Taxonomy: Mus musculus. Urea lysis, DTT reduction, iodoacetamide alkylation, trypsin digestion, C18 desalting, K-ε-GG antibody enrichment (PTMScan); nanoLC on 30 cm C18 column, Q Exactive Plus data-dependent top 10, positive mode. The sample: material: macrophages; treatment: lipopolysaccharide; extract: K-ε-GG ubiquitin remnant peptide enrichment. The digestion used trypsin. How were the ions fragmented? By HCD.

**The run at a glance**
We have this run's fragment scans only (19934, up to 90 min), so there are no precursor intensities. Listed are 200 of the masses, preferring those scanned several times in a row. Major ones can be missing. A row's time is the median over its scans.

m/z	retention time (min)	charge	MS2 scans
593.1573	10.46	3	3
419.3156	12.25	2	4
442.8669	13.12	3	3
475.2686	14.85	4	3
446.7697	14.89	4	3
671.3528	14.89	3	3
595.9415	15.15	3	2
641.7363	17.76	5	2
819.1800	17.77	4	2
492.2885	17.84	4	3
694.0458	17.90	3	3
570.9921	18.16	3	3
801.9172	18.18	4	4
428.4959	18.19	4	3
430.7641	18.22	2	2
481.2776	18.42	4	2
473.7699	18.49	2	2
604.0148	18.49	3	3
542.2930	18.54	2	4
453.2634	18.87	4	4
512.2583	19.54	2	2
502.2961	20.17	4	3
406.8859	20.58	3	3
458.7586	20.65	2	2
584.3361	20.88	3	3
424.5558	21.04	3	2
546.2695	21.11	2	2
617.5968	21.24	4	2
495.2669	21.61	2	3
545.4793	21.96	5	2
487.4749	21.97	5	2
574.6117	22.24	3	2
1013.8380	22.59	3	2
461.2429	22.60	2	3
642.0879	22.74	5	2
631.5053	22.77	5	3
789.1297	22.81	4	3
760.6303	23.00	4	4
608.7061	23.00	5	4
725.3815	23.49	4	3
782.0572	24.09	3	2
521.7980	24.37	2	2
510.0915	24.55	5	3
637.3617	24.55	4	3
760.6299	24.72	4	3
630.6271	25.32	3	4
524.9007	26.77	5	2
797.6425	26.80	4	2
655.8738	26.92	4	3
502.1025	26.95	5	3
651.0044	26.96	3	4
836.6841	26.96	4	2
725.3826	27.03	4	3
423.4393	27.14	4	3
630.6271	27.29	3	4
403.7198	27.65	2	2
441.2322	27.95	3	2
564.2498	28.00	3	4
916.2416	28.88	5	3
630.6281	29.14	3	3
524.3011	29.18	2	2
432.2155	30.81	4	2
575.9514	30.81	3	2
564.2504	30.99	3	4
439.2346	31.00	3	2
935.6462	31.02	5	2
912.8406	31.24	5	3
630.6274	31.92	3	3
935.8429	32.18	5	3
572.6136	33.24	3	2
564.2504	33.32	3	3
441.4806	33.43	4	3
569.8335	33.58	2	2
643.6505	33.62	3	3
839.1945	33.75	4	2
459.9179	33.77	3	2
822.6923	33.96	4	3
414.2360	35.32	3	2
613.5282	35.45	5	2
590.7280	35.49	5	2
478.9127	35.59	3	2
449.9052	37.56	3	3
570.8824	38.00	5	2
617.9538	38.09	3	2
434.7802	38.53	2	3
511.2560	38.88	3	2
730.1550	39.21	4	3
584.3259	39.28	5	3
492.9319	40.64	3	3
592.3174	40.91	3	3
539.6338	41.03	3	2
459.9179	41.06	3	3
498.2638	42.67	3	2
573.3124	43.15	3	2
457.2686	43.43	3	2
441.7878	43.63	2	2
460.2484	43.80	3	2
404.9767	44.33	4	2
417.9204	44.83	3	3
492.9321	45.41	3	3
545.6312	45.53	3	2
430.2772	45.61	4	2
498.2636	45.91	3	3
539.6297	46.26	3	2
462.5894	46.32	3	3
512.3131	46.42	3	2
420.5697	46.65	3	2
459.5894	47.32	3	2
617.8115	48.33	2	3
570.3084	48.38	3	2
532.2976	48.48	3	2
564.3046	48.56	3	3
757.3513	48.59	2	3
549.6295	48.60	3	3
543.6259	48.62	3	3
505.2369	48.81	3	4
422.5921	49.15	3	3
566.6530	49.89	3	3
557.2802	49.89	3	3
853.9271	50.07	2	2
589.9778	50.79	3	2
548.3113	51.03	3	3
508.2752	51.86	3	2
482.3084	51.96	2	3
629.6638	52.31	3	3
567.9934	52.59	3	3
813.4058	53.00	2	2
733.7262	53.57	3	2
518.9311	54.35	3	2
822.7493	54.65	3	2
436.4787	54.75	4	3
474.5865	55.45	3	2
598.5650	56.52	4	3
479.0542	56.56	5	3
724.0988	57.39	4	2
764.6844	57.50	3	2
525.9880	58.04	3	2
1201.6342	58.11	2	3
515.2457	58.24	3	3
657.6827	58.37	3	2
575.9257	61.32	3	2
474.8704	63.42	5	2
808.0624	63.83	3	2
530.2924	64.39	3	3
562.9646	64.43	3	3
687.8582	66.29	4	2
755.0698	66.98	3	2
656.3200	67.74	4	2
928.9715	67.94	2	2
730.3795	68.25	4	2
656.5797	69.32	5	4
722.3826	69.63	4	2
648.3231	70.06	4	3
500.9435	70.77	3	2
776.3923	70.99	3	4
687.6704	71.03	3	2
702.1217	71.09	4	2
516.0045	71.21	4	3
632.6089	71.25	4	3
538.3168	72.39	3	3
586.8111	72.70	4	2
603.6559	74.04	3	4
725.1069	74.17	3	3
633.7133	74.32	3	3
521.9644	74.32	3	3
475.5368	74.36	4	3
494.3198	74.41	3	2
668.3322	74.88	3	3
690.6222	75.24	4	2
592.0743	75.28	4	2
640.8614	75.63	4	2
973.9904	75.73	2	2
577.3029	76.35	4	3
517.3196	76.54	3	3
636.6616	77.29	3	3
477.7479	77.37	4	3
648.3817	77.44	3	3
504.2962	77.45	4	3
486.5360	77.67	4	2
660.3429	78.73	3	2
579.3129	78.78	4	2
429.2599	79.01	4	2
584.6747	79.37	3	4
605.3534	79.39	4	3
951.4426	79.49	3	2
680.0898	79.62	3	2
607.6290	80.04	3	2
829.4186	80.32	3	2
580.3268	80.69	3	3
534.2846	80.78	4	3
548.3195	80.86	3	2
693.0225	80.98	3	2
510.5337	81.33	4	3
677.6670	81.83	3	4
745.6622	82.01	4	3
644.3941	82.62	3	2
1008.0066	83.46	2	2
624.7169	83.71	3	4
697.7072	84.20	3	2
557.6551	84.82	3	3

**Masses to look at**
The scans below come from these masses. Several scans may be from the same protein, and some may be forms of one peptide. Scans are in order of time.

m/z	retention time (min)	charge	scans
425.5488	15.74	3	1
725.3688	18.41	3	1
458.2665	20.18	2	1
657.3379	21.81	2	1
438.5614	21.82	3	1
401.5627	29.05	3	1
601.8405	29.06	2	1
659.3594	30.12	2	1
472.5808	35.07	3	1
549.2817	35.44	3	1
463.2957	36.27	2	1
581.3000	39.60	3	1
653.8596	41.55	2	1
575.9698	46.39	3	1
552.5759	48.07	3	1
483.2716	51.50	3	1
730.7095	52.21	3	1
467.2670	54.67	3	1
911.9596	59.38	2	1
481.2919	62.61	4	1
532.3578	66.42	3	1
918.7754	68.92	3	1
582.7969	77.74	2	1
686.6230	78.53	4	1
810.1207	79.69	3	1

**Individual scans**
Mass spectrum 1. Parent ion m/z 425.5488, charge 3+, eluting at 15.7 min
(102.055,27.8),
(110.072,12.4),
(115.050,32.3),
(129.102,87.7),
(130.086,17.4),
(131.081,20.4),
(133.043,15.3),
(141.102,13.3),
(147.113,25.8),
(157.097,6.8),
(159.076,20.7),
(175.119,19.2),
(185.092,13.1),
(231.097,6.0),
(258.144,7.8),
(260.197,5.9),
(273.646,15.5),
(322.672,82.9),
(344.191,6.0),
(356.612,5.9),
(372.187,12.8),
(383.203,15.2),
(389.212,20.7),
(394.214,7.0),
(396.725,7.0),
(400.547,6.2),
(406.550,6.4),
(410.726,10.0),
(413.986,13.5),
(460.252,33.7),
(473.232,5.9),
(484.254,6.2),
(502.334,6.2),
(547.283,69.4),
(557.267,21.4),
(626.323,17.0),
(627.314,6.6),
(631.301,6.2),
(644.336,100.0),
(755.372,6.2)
Explained peaks: 147.113 is y1 +K, 389.212 is y3 +NQ, 460.252 is y4 +A, 547.283 is y5 +S, 644.336 is y6 +P, 322.672 is y6(2+), 159.076 is b2 +AS, 631.301 is b5 +K(+114.04)TE, 129.102 is y1-18, 130.086 is y1-17, 258.144 is y2-17, 372.187 is y3-17, 626.323 is y6-18, 627.314 is y6-17, 755.372 is y7-18, 383.203 is b3-18, 484.254 is b4-18, 131.081 is a2, 157.097 is internal-PS-28, 185.092 is internal-PS, 231.097 is internal-TE, 344.191 is internal-K(+114.04)T, 473.232 is internal-K(+114.04)TE, 102.055 is E immonium
Proposed peptide: ASK(+114.04)TEPSANQK, 99%
From: Tyrosine-protein kinase HCK (Hck, P08103)

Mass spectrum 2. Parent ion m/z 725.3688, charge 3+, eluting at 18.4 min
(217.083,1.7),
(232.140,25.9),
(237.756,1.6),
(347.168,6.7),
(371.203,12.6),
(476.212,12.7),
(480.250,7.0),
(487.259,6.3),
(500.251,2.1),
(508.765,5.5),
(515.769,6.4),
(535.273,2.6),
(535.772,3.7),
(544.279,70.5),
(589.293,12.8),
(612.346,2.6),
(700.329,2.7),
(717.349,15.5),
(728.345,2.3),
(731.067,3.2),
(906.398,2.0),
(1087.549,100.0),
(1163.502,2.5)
Explained peaks: none made
Proposed peptide: no confident match

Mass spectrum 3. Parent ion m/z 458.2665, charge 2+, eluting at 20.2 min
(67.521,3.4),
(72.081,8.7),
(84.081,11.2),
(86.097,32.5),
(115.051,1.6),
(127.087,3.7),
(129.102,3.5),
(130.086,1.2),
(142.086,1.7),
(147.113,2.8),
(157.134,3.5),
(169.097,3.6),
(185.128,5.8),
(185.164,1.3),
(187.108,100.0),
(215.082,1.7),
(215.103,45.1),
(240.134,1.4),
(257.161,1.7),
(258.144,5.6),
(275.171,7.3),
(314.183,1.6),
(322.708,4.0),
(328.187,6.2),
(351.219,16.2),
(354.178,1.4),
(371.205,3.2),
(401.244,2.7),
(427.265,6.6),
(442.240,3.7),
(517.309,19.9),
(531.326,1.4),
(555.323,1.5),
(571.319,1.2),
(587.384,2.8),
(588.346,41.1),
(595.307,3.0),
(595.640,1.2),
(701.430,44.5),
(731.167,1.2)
Explained peaks: 147.113 is y1 +K, 275.171 is y2 +Q, 517.309 is y3 +K(+114.04), 588.346 is y4 +A, 701.430 is y5 +L, 351.219 is y5(2+), 215.103 is b2 +DV, 328.187 is b3 +L, 129.102 is y1-18, 130.086 is y1-17, 257.161 is y2-18, 258.144 is y2-17, 571.319 is y4-17, 187.108 is a2, 157.134 is internal-LA-28, 185.128 is internal-LA, 314.183 is internal-AK(+114.04), 371.205 is internal-K(+114.04)Q, 427.265 is internal-LAK(+114.04), 442.240 is internal-AK(+114.04)Q, 555.323 is internal-LAK(+114.04)Q, 72.081 is V immonium, 84.081 is K-17 immonium, 86.097 is L/I immonium
Proposed peptide: DVLAK(+114.04)QK, 99%
From: Coagulation factor XIII A chain (F13a1, Q8BH61)

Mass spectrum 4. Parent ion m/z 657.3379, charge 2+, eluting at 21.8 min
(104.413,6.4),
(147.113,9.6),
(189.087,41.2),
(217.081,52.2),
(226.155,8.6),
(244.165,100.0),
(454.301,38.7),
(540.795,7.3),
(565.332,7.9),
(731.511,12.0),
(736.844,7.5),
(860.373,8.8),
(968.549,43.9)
Explained peaks: 147.113 is y1 +K, 244.165 is y2 +P, 454.301 is y4 +PL, 968.549 is y8, 217.081 is b2 +SE, 860.373 is b7, 226.155 is y2-18, 565.332 is y5-17, 189.087 is a2
Proposed peptide: SEEGSK(+114.04)QPLPK, 99%
From: Tyrosine-protein kinase HCK (Hck, P08103)

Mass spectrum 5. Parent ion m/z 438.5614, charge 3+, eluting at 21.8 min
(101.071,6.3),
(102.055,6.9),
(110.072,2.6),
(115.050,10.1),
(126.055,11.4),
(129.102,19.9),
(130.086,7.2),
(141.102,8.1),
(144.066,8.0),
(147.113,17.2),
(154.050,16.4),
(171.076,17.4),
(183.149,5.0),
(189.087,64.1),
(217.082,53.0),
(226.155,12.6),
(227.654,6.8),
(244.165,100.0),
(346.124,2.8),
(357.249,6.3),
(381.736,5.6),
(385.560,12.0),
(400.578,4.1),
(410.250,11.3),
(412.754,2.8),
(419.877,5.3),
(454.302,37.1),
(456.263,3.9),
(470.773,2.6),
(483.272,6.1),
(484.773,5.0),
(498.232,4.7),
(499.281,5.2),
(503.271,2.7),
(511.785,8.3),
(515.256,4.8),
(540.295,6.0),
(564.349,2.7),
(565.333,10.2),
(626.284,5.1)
The same neutral mass as scan 4, at another charge and at about the same time. Recurring here: that scan's b2, y1, y2 and y4.
Explained peaks: 147.113 is y1 +K, 244.165 is y2 +P, 357.249 is y3 +L, 454.302 is y4 +P, 227.654 is y4(2+), 412.754 is y6(2+) +K(+114.04)Q, 217.082 is b2 +SE, 346.124 is b3 +E, 129.102 is y1-18, 130.086 is y1-17, 226.155 is y2-18, 565.333 is y5-17, 540.295 is y9-18(2+), 189.087 is a2, 515.256 is internal-GSK(+114.04)Q, 101.071 is Q immonium, 102.055 is E immonium
Proposed peptide: SEEGSK(+114.04)QPLPK, 99%
From: Tyrosine-protein kinase HCK (Hck, P08103)

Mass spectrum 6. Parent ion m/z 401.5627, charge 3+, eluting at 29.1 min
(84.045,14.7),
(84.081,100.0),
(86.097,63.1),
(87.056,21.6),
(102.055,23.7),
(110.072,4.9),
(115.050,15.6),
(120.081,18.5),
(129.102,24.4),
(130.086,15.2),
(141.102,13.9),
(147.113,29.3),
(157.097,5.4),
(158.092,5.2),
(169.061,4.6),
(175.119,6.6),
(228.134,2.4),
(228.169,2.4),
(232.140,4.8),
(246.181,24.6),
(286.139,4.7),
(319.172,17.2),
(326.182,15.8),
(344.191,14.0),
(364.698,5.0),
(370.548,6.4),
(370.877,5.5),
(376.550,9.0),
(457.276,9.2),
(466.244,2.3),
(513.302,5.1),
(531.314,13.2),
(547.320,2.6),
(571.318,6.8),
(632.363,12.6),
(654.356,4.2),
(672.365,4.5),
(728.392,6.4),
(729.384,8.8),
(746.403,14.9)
Explained peaks: 147.113 is y1 +K, 246.181 is y2 +V, 531.314 is y5 +EGV, 632.363 is y6 +T, 746.403 is y7 +N, 344.191 is b2 +K(+114.04)T, 457.276 is b3 +L, 571.318 is b4 +N, 672.365 is b5 +T, 129.102 is y1-18, 130.086 is y1-17, 228.169 is y2-18, 513.302 is y5-18, 728.392 is y7-18, 729.384 is y7-17, 364.698 is y7-18(2+), 326.182 is b2-18, 654.356 is b5-18, 157.097 is internal-GV, 228.134 is internal-LN, 286.139 is internal-EGV, 84.045 is E-18 immonium, 84.081 is K-17 immonium, 86.097 is L/I immonium, 87.056 is N immonium, 102.055 is E immonium
Proposed peptide: K(+114.04)TLNTEGVVK, 99%
From: Coagulation factor XIII A chain (F13a1, Q8BH61)

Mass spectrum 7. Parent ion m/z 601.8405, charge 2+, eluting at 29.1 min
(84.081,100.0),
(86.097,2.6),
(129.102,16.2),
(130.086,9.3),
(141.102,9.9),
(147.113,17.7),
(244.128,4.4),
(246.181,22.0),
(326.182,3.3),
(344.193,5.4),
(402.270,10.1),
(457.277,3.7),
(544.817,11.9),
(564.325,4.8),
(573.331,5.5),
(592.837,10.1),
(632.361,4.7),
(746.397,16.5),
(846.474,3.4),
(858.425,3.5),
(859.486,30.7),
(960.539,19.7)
Same neutral mass as scan 6, in a different charge state and at about the same time. Recurring here: that scan's b2, b3, y1, y2, y6 and y7.
Explained peaks: 147.113 is y1 +K, 246.181 is y2 +V, 402.270 is y4 +GV, 632.361 is y6 +TE, 746.397 is y7 +N, 859.486 is y8 +L, 960.539 is y9 +T, 344.193 is b2 +K(+114.04)T, 457.277 is b3 +L, 858.425 is b7, 129.102 is y1-18, 130.086 is y1-17, 326.182 is b2-18, 592.837 is parent-18(2+), 84.081 is K-17 immonium, 86.097 is L/I immonium
Proposed peptide: K(+114.04)TLNTEGVVK, 99%
From: Coagulation factor XIII A chain (F13a1, Q8BH61)

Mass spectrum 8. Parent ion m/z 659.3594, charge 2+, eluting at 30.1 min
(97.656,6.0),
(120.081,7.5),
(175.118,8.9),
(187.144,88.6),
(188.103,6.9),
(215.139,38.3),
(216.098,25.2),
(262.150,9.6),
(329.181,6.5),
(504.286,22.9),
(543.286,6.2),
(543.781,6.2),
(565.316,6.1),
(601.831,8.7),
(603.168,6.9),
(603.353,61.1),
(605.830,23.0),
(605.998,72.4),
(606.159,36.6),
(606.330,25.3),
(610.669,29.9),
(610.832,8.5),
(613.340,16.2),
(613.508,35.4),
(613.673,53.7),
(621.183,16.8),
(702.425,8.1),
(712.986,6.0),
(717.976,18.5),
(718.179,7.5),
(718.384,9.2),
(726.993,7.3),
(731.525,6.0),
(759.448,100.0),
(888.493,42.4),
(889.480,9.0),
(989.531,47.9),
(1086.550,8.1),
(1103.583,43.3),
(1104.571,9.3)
Explained peaks: 175.118 is y1 +R, 262.150 is y2 +S, 504.286 is y3 +K(+114.04), 603.353 is y4 +V, 702.425 is y5 +V, 759.448 is y6 +G, 888.493 is y7 +E, 989.531 is y8 +T, 1103.583 is y9 +N, 215.139 is b2 +TL, 329.181 is b3 +N, 1086.550 is y9-17, 543.286 is y9-18(2+), 543.781 is y9-17(2+), 187.144 is a2, 188.103 is internal-NT-28, 216.098 is internal-NT
Proposed peptide: TLNTEGVVK(+114.04)SR, 99%
From: Coagulation factor XIII A chain (F13a1, Q8BH61)

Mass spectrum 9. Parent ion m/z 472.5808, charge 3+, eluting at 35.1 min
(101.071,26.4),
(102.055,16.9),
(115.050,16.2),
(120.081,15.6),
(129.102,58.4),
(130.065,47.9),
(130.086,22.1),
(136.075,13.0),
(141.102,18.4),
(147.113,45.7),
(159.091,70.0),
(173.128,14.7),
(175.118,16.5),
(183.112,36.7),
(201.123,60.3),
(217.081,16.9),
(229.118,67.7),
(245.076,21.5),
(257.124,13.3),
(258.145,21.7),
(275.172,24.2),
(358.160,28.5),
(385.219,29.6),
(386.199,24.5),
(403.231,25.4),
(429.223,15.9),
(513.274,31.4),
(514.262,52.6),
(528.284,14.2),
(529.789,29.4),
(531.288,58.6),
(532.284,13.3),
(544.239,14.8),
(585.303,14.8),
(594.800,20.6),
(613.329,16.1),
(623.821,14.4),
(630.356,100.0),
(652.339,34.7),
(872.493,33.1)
Explained peaks: 147.113 is y1 +K, 275.172 is y2 +Q, 403.231 is y3 +Q, 531.288 is y4 +Q, 630.356 is y5 +V, 872.493 is y6 +K(+114.04), 529.789 is y7(2+) +W, 229.118 is b2 +LD, 358.160 is b3 +E, 544.239 is b4 +W, 129.102 is y1-18, 130.086 is y1-17, 258.145 is y2-17, 385.219 is y3-18, 386.199 is y3-17, 513.274 is y4-18, 514.262 is y4-17, 613.329 is y5-17, 585.303 is y8-18(2+), 201.123 is a2, 217.081 is internal-DE-28, 245.076 is internal-DE, 257.124 is internal-QQ, 429.223 is internal-WK(+114.04), 101.071 is Q immonium, 102.055 is E immonium, 159.091 is W immonium
Proposed peptide: LDEWK(+114.04)VQQQK, 99%
From: Signal transducer and activator of transcription (Stat2, Q3UDU1)

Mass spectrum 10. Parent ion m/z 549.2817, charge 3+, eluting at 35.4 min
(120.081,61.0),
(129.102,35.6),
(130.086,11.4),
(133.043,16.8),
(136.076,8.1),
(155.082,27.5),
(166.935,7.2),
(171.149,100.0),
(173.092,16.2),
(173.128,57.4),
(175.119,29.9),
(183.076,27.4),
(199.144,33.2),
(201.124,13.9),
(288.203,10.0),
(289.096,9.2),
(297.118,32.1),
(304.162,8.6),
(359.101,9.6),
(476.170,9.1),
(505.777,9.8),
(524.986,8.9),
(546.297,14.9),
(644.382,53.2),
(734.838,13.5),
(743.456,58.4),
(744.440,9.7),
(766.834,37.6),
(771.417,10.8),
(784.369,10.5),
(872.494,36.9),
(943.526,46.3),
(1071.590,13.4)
Explained peaks: 175.119 is y1 +R, 288.203 is y2 +L, 644.382 is y4 +NK(+114.04), 743.456 is y5 +V, 872.494 is y6 +E, 943.526 is y7 +A, 1071.590 is y8 +Q, 199.144 is b2 +VV, 171.149 is a2, 289.096 is internal-C(+57.02)Q, 133.043 is C(cam) immonium
Proposed peptide: VVESC(+57.02)QAEVNK(+114.04)LR, 99%
From: BRISC complex subunit Abraxas 2 (Abraxas2, Q3TCJ1)

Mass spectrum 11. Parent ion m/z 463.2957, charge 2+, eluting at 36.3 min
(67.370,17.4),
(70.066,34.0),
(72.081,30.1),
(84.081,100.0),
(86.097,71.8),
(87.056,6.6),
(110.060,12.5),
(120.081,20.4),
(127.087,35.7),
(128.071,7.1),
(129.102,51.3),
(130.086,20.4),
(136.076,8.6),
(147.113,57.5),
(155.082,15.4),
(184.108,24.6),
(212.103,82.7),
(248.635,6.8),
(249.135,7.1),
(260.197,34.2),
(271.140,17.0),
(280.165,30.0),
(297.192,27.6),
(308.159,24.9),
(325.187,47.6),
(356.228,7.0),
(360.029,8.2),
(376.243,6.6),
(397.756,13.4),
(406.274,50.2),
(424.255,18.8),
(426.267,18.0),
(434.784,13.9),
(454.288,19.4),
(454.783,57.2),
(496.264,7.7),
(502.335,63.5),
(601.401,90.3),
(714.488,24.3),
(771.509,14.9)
Explained peaks: 147.113 is y1 +K, 260.197 is y2 +I, 502.335 is y3 +K(+114.04), 714.488 is y5 +VL, 406.274 is y6(2+) +P, 212.103 is b2 +NP, 424.255 is b4 +VL, 129.102 is y1-18, 130.086 is y1-17, 397.756 is y6-17(2+), 325.187 is b5-17(2+), 87.056 is a1, 184.108 is a2, 454.288 is parent-18(2+), 454.783 is parent-17(2+), 356.228 is internal-LK(+114.04), 70.066 is P immonium, 72.081 is V immonium, 84.081 is K-17 immonium, 86.097 is L/I immonium
Proposed peptide: NPVLK(+114.04)IK, 70%; or NPLVK(+114.04)IK, 10%; or none of these, 20%
The order of two neighbouring residues is in doubt.
From: Uncharacterized protein (A430010J10Rik, Q8C3Z9), if the peptide is right

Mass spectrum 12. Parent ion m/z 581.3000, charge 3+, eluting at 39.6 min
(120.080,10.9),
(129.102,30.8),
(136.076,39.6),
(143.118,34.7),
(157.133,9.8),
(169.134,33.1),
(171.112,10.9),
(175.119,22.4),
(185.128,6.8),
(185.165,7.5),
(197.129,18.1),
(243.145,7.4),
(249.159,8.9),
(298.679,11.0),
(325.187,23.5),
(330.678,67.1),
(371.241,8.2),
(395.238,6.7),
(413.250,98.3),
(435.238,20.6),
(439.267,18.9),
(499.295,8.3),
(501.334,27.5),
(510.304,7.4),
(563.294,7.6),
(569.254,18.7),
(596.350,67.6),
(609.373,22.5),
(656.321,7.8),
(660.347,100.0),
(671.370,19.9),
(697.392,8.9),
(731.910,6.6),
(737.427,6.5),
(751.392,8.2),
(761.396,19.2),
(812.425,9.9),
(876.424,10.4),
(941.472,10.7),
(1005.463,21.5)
Explained peaks: 175.119 is y1 +R, 435.238 is y3 +LM(+15.99), 563.294 is y4 +Q, 660.347 is y5 +P, 330.678 is y5(2+), 761.396 is y6 +T, 876.424 is y7 +D, 1005.463 is y8 +E, 171.112 is b2 +GL, 413.250 is b3 +K(+114.04), 510.304 is b4 +P, 609.373 is b5 +V, 737.427 is b6 +Q, 371.241 is y3-64, 499.295 is y4-64, 596.350 is y5-64, 298.679 is y5-64(2+), 812.425 is y7-64, 941.472 is y8-64, 656.321 is y11-18(2+), 395.238 is b3-18, 143.118 is a2, 169.134 is internal-PV-28, 197.129 is internal-PV, 325.187 is internal-PVQ, 439.267 is internal-K(+114.04)PV, 569.254 is internal-PVQED
Proposed peptide: GLK(+114.04)PVQEDTPQLM(+15.99)R, 99%
From: Ras association domain-containing protein 2 (Rassf2, Q8BMS9)

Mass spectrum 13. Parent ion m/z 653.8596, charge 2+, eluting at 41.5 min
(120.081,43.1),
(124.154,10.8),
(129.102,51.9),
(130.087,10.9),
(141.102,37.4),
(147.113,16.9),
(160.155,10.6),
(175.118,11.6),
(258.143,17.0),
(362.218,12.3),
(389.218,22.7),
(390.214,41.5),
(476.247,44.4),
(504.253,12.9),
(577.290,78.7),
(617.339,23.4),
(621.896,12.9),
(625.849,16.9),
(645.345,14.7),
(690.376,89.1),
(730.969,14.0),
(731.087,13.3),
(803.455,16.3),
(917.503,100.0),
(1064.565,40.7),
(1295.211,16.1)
Explained peaks: 147.113 is y1 +K, 389.218 is y3 +NQ, 476.247 is y4 +S, 577.290 is y5 +T, 690.376 is y6 +L, 803.455 is y7 +I, 917.503 is y8 +N, 1064.565 is y9 +F, 390.214 is b2 +K(+114.04)F, 504.253 is b3 +N, 617.339 is b4 +I, 129.102 is y1-18, 130.087 is y1-17, 258.143 is y2-17, 362.218 is a2, 645.345 is parent-17(2+), 120.081 is F immonium
Proposed peptide: K(+114.04)FNILTSNQK, 99%
From: Signal transducer and activator of transcription (Stat2, Q3UDU1)

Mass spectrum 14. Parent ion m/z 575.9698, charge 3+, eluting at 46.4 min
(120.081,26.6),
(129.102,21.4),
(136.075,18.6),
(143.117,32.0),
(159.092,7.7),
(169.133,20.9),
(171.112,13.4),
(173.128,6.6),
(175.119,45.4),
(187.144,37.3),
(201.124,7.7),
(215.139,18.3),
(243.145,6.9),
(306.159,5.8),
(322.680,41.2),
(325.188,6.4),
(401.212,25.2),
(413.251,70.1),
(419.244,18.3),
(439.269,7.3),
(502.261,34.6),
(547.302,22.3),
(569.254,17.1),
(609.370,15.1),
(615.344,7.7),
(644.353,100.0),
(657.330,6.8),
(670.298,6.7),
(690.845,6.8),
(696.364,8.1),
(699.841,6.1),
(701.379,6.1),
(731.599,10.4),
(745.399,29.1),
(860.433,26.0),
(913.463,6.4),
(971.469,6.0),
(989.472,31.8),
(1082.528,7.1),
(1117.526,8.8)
Compared with scan 12, the neutral mass is about 15.99 Da lighter. Recurring here: scan 12's b2, b3, b5 and y1. Shifted by that mass, divided by the ion's charge: scan 12's y3 to 419.244, y4 to 547.302, y5 to 644.353, y5(2+) to 322.680, y6 to 745.399.
Explained peaks: 175.119 is y1 +R, 306.159 is y2 +M, 419.244 is y3 +L, 547.302 is y4 +Q, 644.353 is y5 +P, 322.680 is y5(2+), 745.399 is y6 +T, 860.433 is y7 +D, 989.472 is y8 +E, 1117.526 is y9 +Q, 657.330 is y11(2+) +PV, 171.112 is b2 +GL, 413.251 is b3 +K(+114.04), 609.370 is b5 +PV, 971.469 is y8-18, 143.117 is a2, 325.188 is internal-PVQ, 439.269 is internal-K(+114.04)PV, 569.254 is internal-PVQED
Proposed peptide: GLK(+114.04)PVQEDTPQLMR, 99%
From: Ras association domain-containing protein 2 (Rassf2, Q8BMS9)

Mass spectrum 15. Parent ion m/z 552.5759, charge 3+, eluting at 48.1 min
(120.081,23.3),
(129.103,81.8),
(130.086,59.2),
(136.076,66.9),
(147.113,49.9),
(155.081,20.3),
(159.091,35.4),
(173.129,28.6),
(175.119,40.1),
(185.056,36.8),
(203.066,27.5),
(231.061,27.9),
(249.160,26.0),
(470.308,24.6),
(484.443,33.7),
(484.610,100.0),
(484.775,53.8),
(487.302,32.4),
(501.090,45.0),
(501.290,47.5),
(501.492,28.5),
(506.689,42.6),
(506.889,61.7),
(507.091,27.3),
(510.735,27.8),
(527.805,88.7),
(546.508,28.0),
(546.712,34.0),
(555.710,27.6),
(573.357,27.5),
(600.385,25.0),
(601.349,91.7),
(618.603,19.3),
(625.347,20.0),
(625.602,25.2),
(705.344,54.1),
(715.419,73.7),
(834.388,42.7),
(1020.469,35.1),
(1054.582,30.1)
Explained peaks: 175.119 is y1 +R, 705.344 is y4 +C(+57.02)K(+114.04)Q, 834.388 is y5 +E, 1020.469 is y6 +W, 510.735 is y6(2+), 231.061 is b2 +DD, 203.066 is a2, 136.076 is Y immonium, 159.091 is W immonium
Proposed peptide: DDLYEWEC(+57.02)K(+114.04)QR, 99%
From: Ecto-NOX disulfide-thiol exchanger 2 (Enox2, Q8R0Z2)

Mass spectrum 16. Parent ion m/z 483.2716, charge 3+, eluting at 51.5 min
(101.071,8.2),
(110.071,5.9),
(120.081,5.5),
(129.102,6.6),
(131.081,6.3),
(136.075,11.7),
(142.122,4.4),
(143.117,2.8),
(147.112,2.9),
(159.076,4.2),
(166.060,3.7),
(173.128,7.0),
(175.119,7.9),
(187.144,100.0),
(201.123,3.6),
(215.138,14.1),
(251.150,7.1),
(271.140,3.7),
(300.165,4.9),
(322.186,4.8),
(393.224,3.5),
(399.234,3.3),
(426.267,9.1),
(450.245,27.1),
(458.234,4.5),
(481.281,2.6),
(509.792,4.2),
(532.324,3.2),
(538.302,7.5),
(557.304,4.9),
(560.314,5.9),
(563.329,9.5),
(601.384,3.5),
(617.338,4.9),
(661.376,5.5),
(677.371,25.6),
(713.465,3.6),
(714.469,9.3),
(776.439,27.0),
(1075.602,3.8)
Explained peaks: 175.119 is y1 +R, 322.186 is y2 +F, 393.224 is y3 +A, 450.245 is y4 +G, 563.329 is y5 +L, 677.371 is y6 +N, 776.439 is y7 +V, 509.792 is y8(2+) +K(+114.04), 1075.602 is y9 +G, 538.302 is y9(2+), 617.338 is y11(2+) +SA, 215.138 is b2 +TI, 187.144 is a2, 131.081 is internal-SA-28, 159.076 is internal-SA, 173.128 is internal-IS-28, 201.123 is internal-IS, 300.165 is internal-GK(+114.04), 399.234 is internal-GK(+114.04)V, 458.234 is internal-SAGK(+114.04), 120.081 is F immonium
Proposed peptide: TISAGK(+114.04)VNLGAFR, 99%
From: COP9 signalosome complex subunit 5 (Cops5, O35864)

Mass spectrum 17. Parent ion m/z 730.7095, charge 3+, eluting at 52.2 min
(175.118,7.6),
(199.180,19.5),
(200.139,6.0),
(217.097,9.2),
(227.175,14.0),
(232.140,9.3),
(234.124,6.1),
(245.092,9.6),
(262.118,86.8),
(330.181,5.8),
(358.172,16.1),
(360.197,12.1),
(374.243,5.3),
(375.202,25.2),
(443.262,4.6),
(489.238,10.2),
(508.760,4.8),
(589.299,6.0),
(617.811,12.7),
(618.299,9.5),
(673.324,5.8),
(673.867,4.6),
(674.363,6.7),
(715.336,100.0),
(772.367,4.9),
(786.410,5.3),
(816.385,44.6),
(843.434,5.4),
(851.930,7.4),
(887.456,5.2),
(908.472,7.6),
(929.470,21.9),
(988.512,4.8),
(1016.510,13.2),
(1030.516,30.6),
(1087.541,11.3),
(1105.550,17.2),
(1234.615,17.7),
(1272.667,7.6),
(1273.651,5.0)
Explained peaks: 175.118 is y1 +R, 360.197 is y3 +GQ, 489.238 is y4 +E, 715.336 is y6 +PE, 358.172 is y6(2+), 816.385 is y7 +T, 929.470 is y8 +L, 1030.516 is y9 +T, 1272.667 is y10 +K(+114.04), 851.930 is y14(2+), 908.472 is y15(2+) +L, 262.118 is b2 +FN, 375.202 is b3 +I, 245.092 is b2-17, 234.124 is a2, 199.180 is internal-IL-28, 227.175 is internal-IL
Proposed peptide: FNILTSNQK(+114.04)TLTPEEGQR, 99%
From: Signal transducer and activator of transcription (Stat2, Q3UDU1)

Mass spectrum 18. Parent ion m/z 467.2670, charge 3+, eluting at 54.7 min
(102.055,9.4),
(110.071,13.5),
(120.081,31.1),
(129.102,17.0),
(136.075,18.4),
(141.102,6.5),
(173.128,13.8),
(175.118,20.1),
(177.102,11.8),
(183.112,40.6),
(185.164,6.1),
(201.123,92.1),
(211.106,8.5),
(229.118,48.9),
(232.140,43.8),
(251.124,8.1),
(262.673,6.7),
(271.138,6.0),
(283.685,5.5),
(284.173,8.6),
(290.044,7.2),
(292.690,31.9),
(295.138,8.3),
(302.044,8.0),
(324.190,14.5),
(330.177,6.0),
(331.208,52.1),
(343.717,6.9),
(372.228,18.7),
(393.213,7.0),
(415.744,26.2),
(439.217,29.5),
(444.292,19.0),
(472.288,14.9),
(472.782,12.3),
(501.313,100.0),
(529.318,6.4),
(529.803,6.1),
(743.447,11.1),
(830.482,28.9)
Explained peaks: 175.118 is y1 +R, 232.140 is y2 +G, 331.208 is y3 +V, 444.292 is y4 +L, 501.313 is y5 +G, 743.447 is y6 +K(+114.04), 372.228 is y6(2+), 830.482 is y7 +S, 415.744 is y7(2+), 472.288 is y8(2+) +I, 529.803 is y9(2+) +D, 229.118 is b2 +EV, 211.106 is b2-18, 324.190 is b3-18, 439.217 is b4-18, 102.055 is a1, 201.123 is a2, 330.177 is internal-SK(+114.04)
Proposed peptide: EVLDISK(+114.04)GLVGR, 99%
From: Signal transducer and activator of transcription (Stat2, Q3UDU1)

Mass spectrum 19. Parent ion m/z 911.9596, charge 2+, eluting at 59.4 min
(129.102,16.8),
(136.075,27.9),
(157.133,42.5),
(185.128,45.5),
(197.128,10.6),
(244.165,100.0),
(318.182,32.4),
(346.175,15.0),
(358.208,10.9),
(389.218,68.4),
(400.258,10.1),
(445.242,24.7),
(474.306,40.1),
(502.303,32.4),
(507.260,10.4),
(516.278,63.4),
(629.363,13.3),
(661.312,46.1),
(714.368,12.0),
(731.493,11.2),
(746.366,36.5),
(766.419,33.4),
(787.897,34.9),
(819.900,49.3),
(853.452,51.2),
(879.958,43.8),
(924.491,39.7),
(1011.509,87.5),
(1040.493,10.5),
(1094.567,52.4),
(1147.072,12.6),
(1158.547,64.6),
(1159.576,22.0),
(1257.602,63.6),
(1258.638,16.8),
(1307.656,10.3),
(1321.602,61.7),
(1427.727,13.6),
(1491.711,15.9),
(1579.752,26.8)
Explained peaks: 244.165 is y2 +PK, 358.208 is y3 +N, 445.242 is y4 +S, 516.278 is y5 +A, 629.363 is y6 +I, 766.419 is y7 +H, 853.452 is y8 +S, 924.491 is y9 +A, 1011.509 is y10 +S, 1158.547 is y11 +M(+15.99), 661.312 is y12(2+) +Y, 1491.711 is y14 +GL, 746.366 is y14(2+), 819.900 is y15(2+) +F, 185.128 is b2 +AL, 389.218 is b4 +FG, 502.303 is b5 +L, 1307.656 is b12, 1579.752 is b15 +ASN, 129.102 is y1-18, 1427.727 is y14-64, 714.368 is y14-64(2+), 787.897 is y15-64(2+), 157.133 is a2, 474.306 is a5, 879.958 is parent-64(2+), 318.182 is internal-LFG, 136.075 is Y immonium
Proposed peptide: ALFGLYM(+15.99)SASHIASNPK, 99%
From: ER membrane protein complex subunit 2 (Emc2, Q9CRD2)

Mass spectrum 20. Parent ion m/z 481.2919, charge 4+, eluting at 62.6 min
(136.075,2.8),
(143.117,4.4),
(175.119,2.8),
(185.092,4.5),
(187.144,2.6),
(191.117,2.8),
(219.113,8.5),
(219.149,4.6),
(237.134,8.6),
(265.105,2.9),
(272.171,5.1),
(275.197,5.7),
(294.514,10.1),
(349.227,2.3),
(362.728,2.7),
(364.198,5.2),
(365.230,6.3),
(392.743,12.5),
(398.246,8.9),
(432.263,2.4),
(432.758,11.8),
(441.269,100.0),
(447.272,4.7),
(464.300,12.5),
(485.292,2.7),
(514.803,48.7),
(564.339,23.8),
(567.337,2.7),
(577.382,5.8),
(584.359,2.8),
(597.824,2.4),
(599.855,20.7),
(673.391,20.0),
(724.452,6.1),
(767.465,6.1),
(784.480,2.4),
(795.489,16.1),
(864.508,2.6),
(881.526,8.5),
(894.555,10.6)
Explained peaks: none made
Proposed peptide: not identified

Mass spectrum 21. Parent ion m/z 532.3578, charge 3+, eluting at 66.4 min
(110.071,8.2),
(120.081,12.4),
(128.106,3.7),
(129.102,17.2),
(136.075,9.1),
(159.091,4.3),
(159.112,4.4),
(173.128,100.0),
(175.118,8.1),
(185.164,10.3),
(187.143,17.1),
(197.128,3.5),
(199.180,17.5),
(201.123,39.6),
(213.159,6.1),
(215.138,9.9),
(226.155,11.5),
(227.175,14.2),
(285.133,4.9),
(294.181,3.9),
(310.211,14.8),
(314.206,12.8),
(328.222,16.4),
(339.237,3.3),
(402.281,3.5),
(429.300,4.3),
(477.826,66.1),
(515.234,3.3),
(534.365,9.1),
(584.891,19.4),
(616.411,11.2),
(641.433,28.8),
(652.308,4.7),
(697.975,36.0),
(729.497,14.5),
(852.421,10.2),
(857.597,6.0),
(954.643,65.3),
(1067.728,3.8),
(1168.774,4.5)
Explained peaks: 175.118 is y1 +R, 402.281 is y3 +KV, 616.411 is y5 +TI, 729.497 is y6 +I, 857.597 is y7 +K, 429.300 is y7(2+), 954.643 is y8 +P, 477.826 is y8(2+), 1067.728 is y9 +I, 534.365 is y9(2+), 1168.774 is y10 +T, 584.891 is y10(2+), 697.975 is y12(2+) +IL, 201.123 is b2 +SI, 314.206 is b3 +I, 173.128 is a2, 187.143 is internal-LT-28, 197.128 is internal-LT-18, 199.180 is internal-II-28, 215.138 is internal-LT, 226.155 is internal-PK, 227.175 is internal-II, 310.211 is internal-ILT-18, 328.222 is internal-ILT, 339.237 is internal-IPK
Proposed peptide: SIILTIPKITIKVR, 99%
From: Coagulation factor XIII A chain (F13a1, Q8BH61)

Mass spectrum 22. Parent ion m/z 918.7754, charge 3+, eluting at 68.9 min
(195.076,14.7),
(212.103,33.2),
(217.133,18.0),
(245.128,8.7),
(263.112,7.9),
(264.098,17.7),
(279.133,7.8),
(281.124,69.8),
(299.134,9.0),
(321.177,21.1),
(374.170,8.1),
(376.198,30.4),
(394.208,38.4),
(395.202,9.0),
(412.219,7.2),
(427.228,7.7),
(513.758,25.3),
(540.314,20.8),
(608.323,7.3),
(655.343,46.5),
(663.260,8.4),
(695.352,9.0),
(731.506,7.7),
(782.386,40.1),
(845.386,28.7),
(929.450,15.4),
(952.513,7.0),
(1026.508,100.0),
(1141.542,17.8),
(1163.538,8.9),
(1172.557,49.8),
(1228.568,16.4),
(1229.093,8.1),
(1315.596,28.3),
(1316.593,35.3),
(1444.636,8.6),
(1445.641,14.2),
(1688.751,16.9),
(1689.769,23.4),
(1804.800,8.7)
Explained peaks: 321.177 is y3 +SSK, 608.323 is y6 +SSI, 695.352 is y7 +S, 782.386 is y8 +S, 929.450 is y9 +F, 1026.508 is y10 +P, 513.758 is y10(2+), 1141.542 is y11 +D, 1228.568 is y12 +S, 1315.596 is y13 +S, 1444.636 is y14 +E, 1688.751 is y16 +PF, 212.103 is b2 +NP, 299.134 is b3 +S, 412.219 is b4 +L, 1163.538 is y21-17(2+), 195.076 is b2-17, 281.124 is b3-18, 394.208 is b4-18, 217.133 is internal-PF-28, 245.128 is internal-PF, 374.170 is internal-PFE, 427.228 is internal-PSK(+114.04), 540.314 is internal-LPSK(+114.04), 655.343 is internal-PSK(+114.04)LD, 663.260 is internal-PFESSD, 1316.593 is y13 M+1, 1445.641 is y14 M+1
Proposed peptide: NPSLPSK(+114.04)LDPFESSDPFSSSSISSK, 99%
From: Epidermal growth factor receptor substrate 15-like 1 (Eps15l1, Q60902)

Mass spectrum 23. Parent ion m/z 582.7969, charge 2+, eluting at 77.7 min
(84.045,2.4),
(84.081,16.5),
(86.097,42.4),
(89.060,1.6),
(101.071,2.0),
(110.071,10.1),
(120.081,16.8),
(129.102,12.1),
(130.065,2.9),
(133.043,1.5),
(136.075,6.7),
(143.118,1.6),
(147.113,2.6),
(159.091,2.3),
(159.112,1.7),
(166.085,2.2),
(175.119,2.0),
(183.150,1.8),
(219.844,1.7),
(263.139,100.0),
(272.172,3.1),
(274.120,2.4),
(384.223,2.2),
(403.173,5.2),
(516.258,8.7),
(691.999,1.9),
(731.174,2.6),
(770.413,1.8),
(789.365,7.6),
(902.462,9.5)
Explained peaks: none made
Proposed peptide: no peptide assigned

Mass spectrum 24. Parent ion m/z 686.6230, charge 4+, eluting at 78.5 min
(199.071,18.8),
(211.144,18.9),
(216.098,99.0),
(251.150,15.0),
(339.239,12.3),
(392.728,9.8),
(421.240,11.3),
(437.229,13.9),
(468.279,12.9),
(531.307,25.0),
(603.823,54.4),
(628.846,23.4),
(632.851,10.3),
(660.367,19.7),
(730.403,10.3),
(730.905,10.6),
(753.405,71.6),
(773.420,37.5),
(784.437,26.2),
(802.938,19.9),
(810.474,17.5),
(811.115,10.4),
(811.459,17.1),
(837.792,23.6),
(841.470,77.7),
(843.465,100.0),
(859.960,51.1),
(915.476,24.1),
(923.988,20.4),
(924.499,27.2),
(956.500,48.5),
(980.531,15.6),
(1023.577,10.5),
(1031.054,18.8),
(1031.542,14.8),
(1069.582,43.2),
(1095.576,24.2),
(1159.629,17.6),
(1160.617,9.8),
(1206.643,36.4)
Explained peaks: 531.307 is y4, 392.728 is y7(2+) +PGV, 841.470 is y8 +G, 421.240 is y8(2+), 956.500 is y9 +D, 1069.582 is y10 +L, 1206.643 is y11 +H, 603.823 is y11(2+), 660.367 is y12(2+) +I, 753.405 is y13(2+) +W, 802.938 is y14(2+) +V, 859.960 is y15(2+) +N, 923.988 is y16(2+) +Q, 1031.054 is y18(2+) +TL, 1095.576 is y19(2+) +E, 1159.629 is y20(2+) +K, 773.420 is y20(3+), 811.115 is y21(3+) +L, 843.465 is y22(3+) +P, 632.851 is y22(4+), 216.098 is b2 +TN, 915.476 is y16-17(2+), 199.071 is b2-17, 211.144 is internal-PL, 251.150 is internal-IH, 339.239 is internal-PLK, 437.229 is internal-WIH, 468.279 is internal-PLKE
Proposed peptide: TNPLKETLQNVWIHLDGPGVMRPK, 99%
From: Coagulation factor XIII A chain (F13a1, Q8BH61)

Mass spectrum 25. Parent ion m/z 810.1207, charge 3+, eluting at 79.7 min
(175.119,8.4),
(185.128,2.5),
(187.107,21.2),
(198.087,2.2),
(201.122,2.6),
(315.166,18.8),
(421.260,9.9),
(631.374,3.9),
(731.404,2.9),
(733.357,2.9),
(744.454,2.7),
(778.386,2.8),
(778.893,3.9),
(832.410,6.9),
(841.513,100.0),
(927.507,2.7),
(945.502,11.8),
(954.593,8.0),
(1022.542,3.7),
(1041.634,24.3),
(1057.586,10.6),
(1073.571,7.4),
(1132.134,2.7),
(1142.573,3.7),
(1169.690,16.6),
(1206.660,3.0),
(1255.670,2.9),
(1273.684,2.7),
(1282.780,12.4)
Explained peaks: 175.119 is y1 +R, 631.374 is y5, 744.454 is y6 +L, 841.513 is y7 +P, 421.260 is y7(2+), 954.593 is y8 +L, 1041.634 is y9 +S, 1169.690 is y10 +Q, 1282.780 is y11 +L, 1057.586 is y17(2+), 187.107 is b2 +SV, 315.166 is b3 +Q, 201.122 is internal-SL
Proposed peptide: SVQPYTK(+114.04)EVLQSLPLTEIIR, 99%
From: Signal transducer and activator of transcription (Stat2, Q3UDU1)

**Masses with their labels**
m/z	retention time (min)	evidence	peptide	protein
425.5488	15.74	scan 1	ASK(+114.04)TEPSANQK	Hck
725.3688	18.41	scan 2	unassigned	-
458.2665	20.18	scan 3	DVLAK(+114.04)QK	F13a1
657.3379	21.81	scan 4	SEEGSK(+114.04)QPLPK	Hck
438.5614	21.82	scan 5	SEEGSK(+114.04)QPLPK	Hck
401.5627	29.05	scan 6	K(+114.04)TLNTEGVVK	F13a1
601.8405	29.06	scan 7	K(+114.04)TLNTEGVVK	F13a1
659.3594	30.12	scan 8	TLNTEGVVK(+114.04)SR	F13a1
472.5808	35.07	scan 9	LDEWK(+114.04)VQQQK	Stat2
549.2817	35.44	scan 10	VVESC(+57.02)QAEVNK(+114.04)LR	Abraxas2
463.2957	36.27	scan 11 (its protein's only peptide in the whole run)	NPVLK(+114.04)IK (uncertain)	Uncharacterized protein (Q8C3Z9), if the peptide is right (rests on one peptide)
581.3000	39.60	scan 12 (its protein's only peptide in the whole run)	GLK(+114.04)PVQEDTPQLM(+15.99)R	Rassf2 (rests on one peptide)
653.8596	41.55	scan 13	K(+114.04)FNILTSNQK	Stat2
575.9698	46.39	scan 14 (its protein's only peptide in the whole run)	GLK(+114.04)PVQEDTPQLMR	Rassf2 (rests on one peptide)
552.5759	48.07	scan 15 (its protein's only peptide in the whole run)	DDLYEWEC(+57.02)K(+114.04)QR	Enox2 (rests on one peptide)
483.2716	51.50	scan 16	TISAGK(+114.04)VNLGAFR	Cops5
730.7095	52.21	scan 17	FNILTSNQK(+114.04)TLTPEEGQR	Stat2
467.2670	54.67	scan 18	EVLDISK(+114.04)GLVGR	Stat2
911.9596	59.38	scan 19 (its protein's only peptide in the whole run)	ALFGLYM(+15.99)SASHIASNPK	Emc2 (rests on one peptide)
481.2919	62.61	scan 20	unassigned	-
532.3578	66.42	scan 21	SIILTIPKITIKVR	F13a1
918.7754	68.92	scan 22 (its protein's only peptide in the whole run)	NPSLPSK(+114.04)LDPFESSDPFSSSSISSK	Eps15l1 (rests on one peptide)
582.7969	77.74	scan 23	unassigned	-
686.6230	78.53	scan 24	TNPLKETLQNVWIHLDGPGVMRPK	F13a1
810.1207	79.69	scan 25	SVQPYTK(+114.04)EVLQSLPLTEIIR	Stat2

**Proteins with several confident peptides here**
- Scans 1, 4 and 5: 2 peptides of Tyrosine-protein kinase HCK (Hck, P08103). These scans cover residues 36-46 and 345-355 of its 524 residues.
- Scans 3, 6, 7, 8, 21 and 24: 5 peptides of Coagulation factor XIII A chain (F13a1, Q8BH61). These scans cover residues 505-516, 618-638 and 654-677 of its 732 residues.
- Scans 9, 13, 17, 18 and 25: 5 peptides of Signal transducer and activator of transcription (Stat2, Q3UDU1). These scans cover residues 211-222, 234-243, 374-392 and 625-644 of its 931 residues.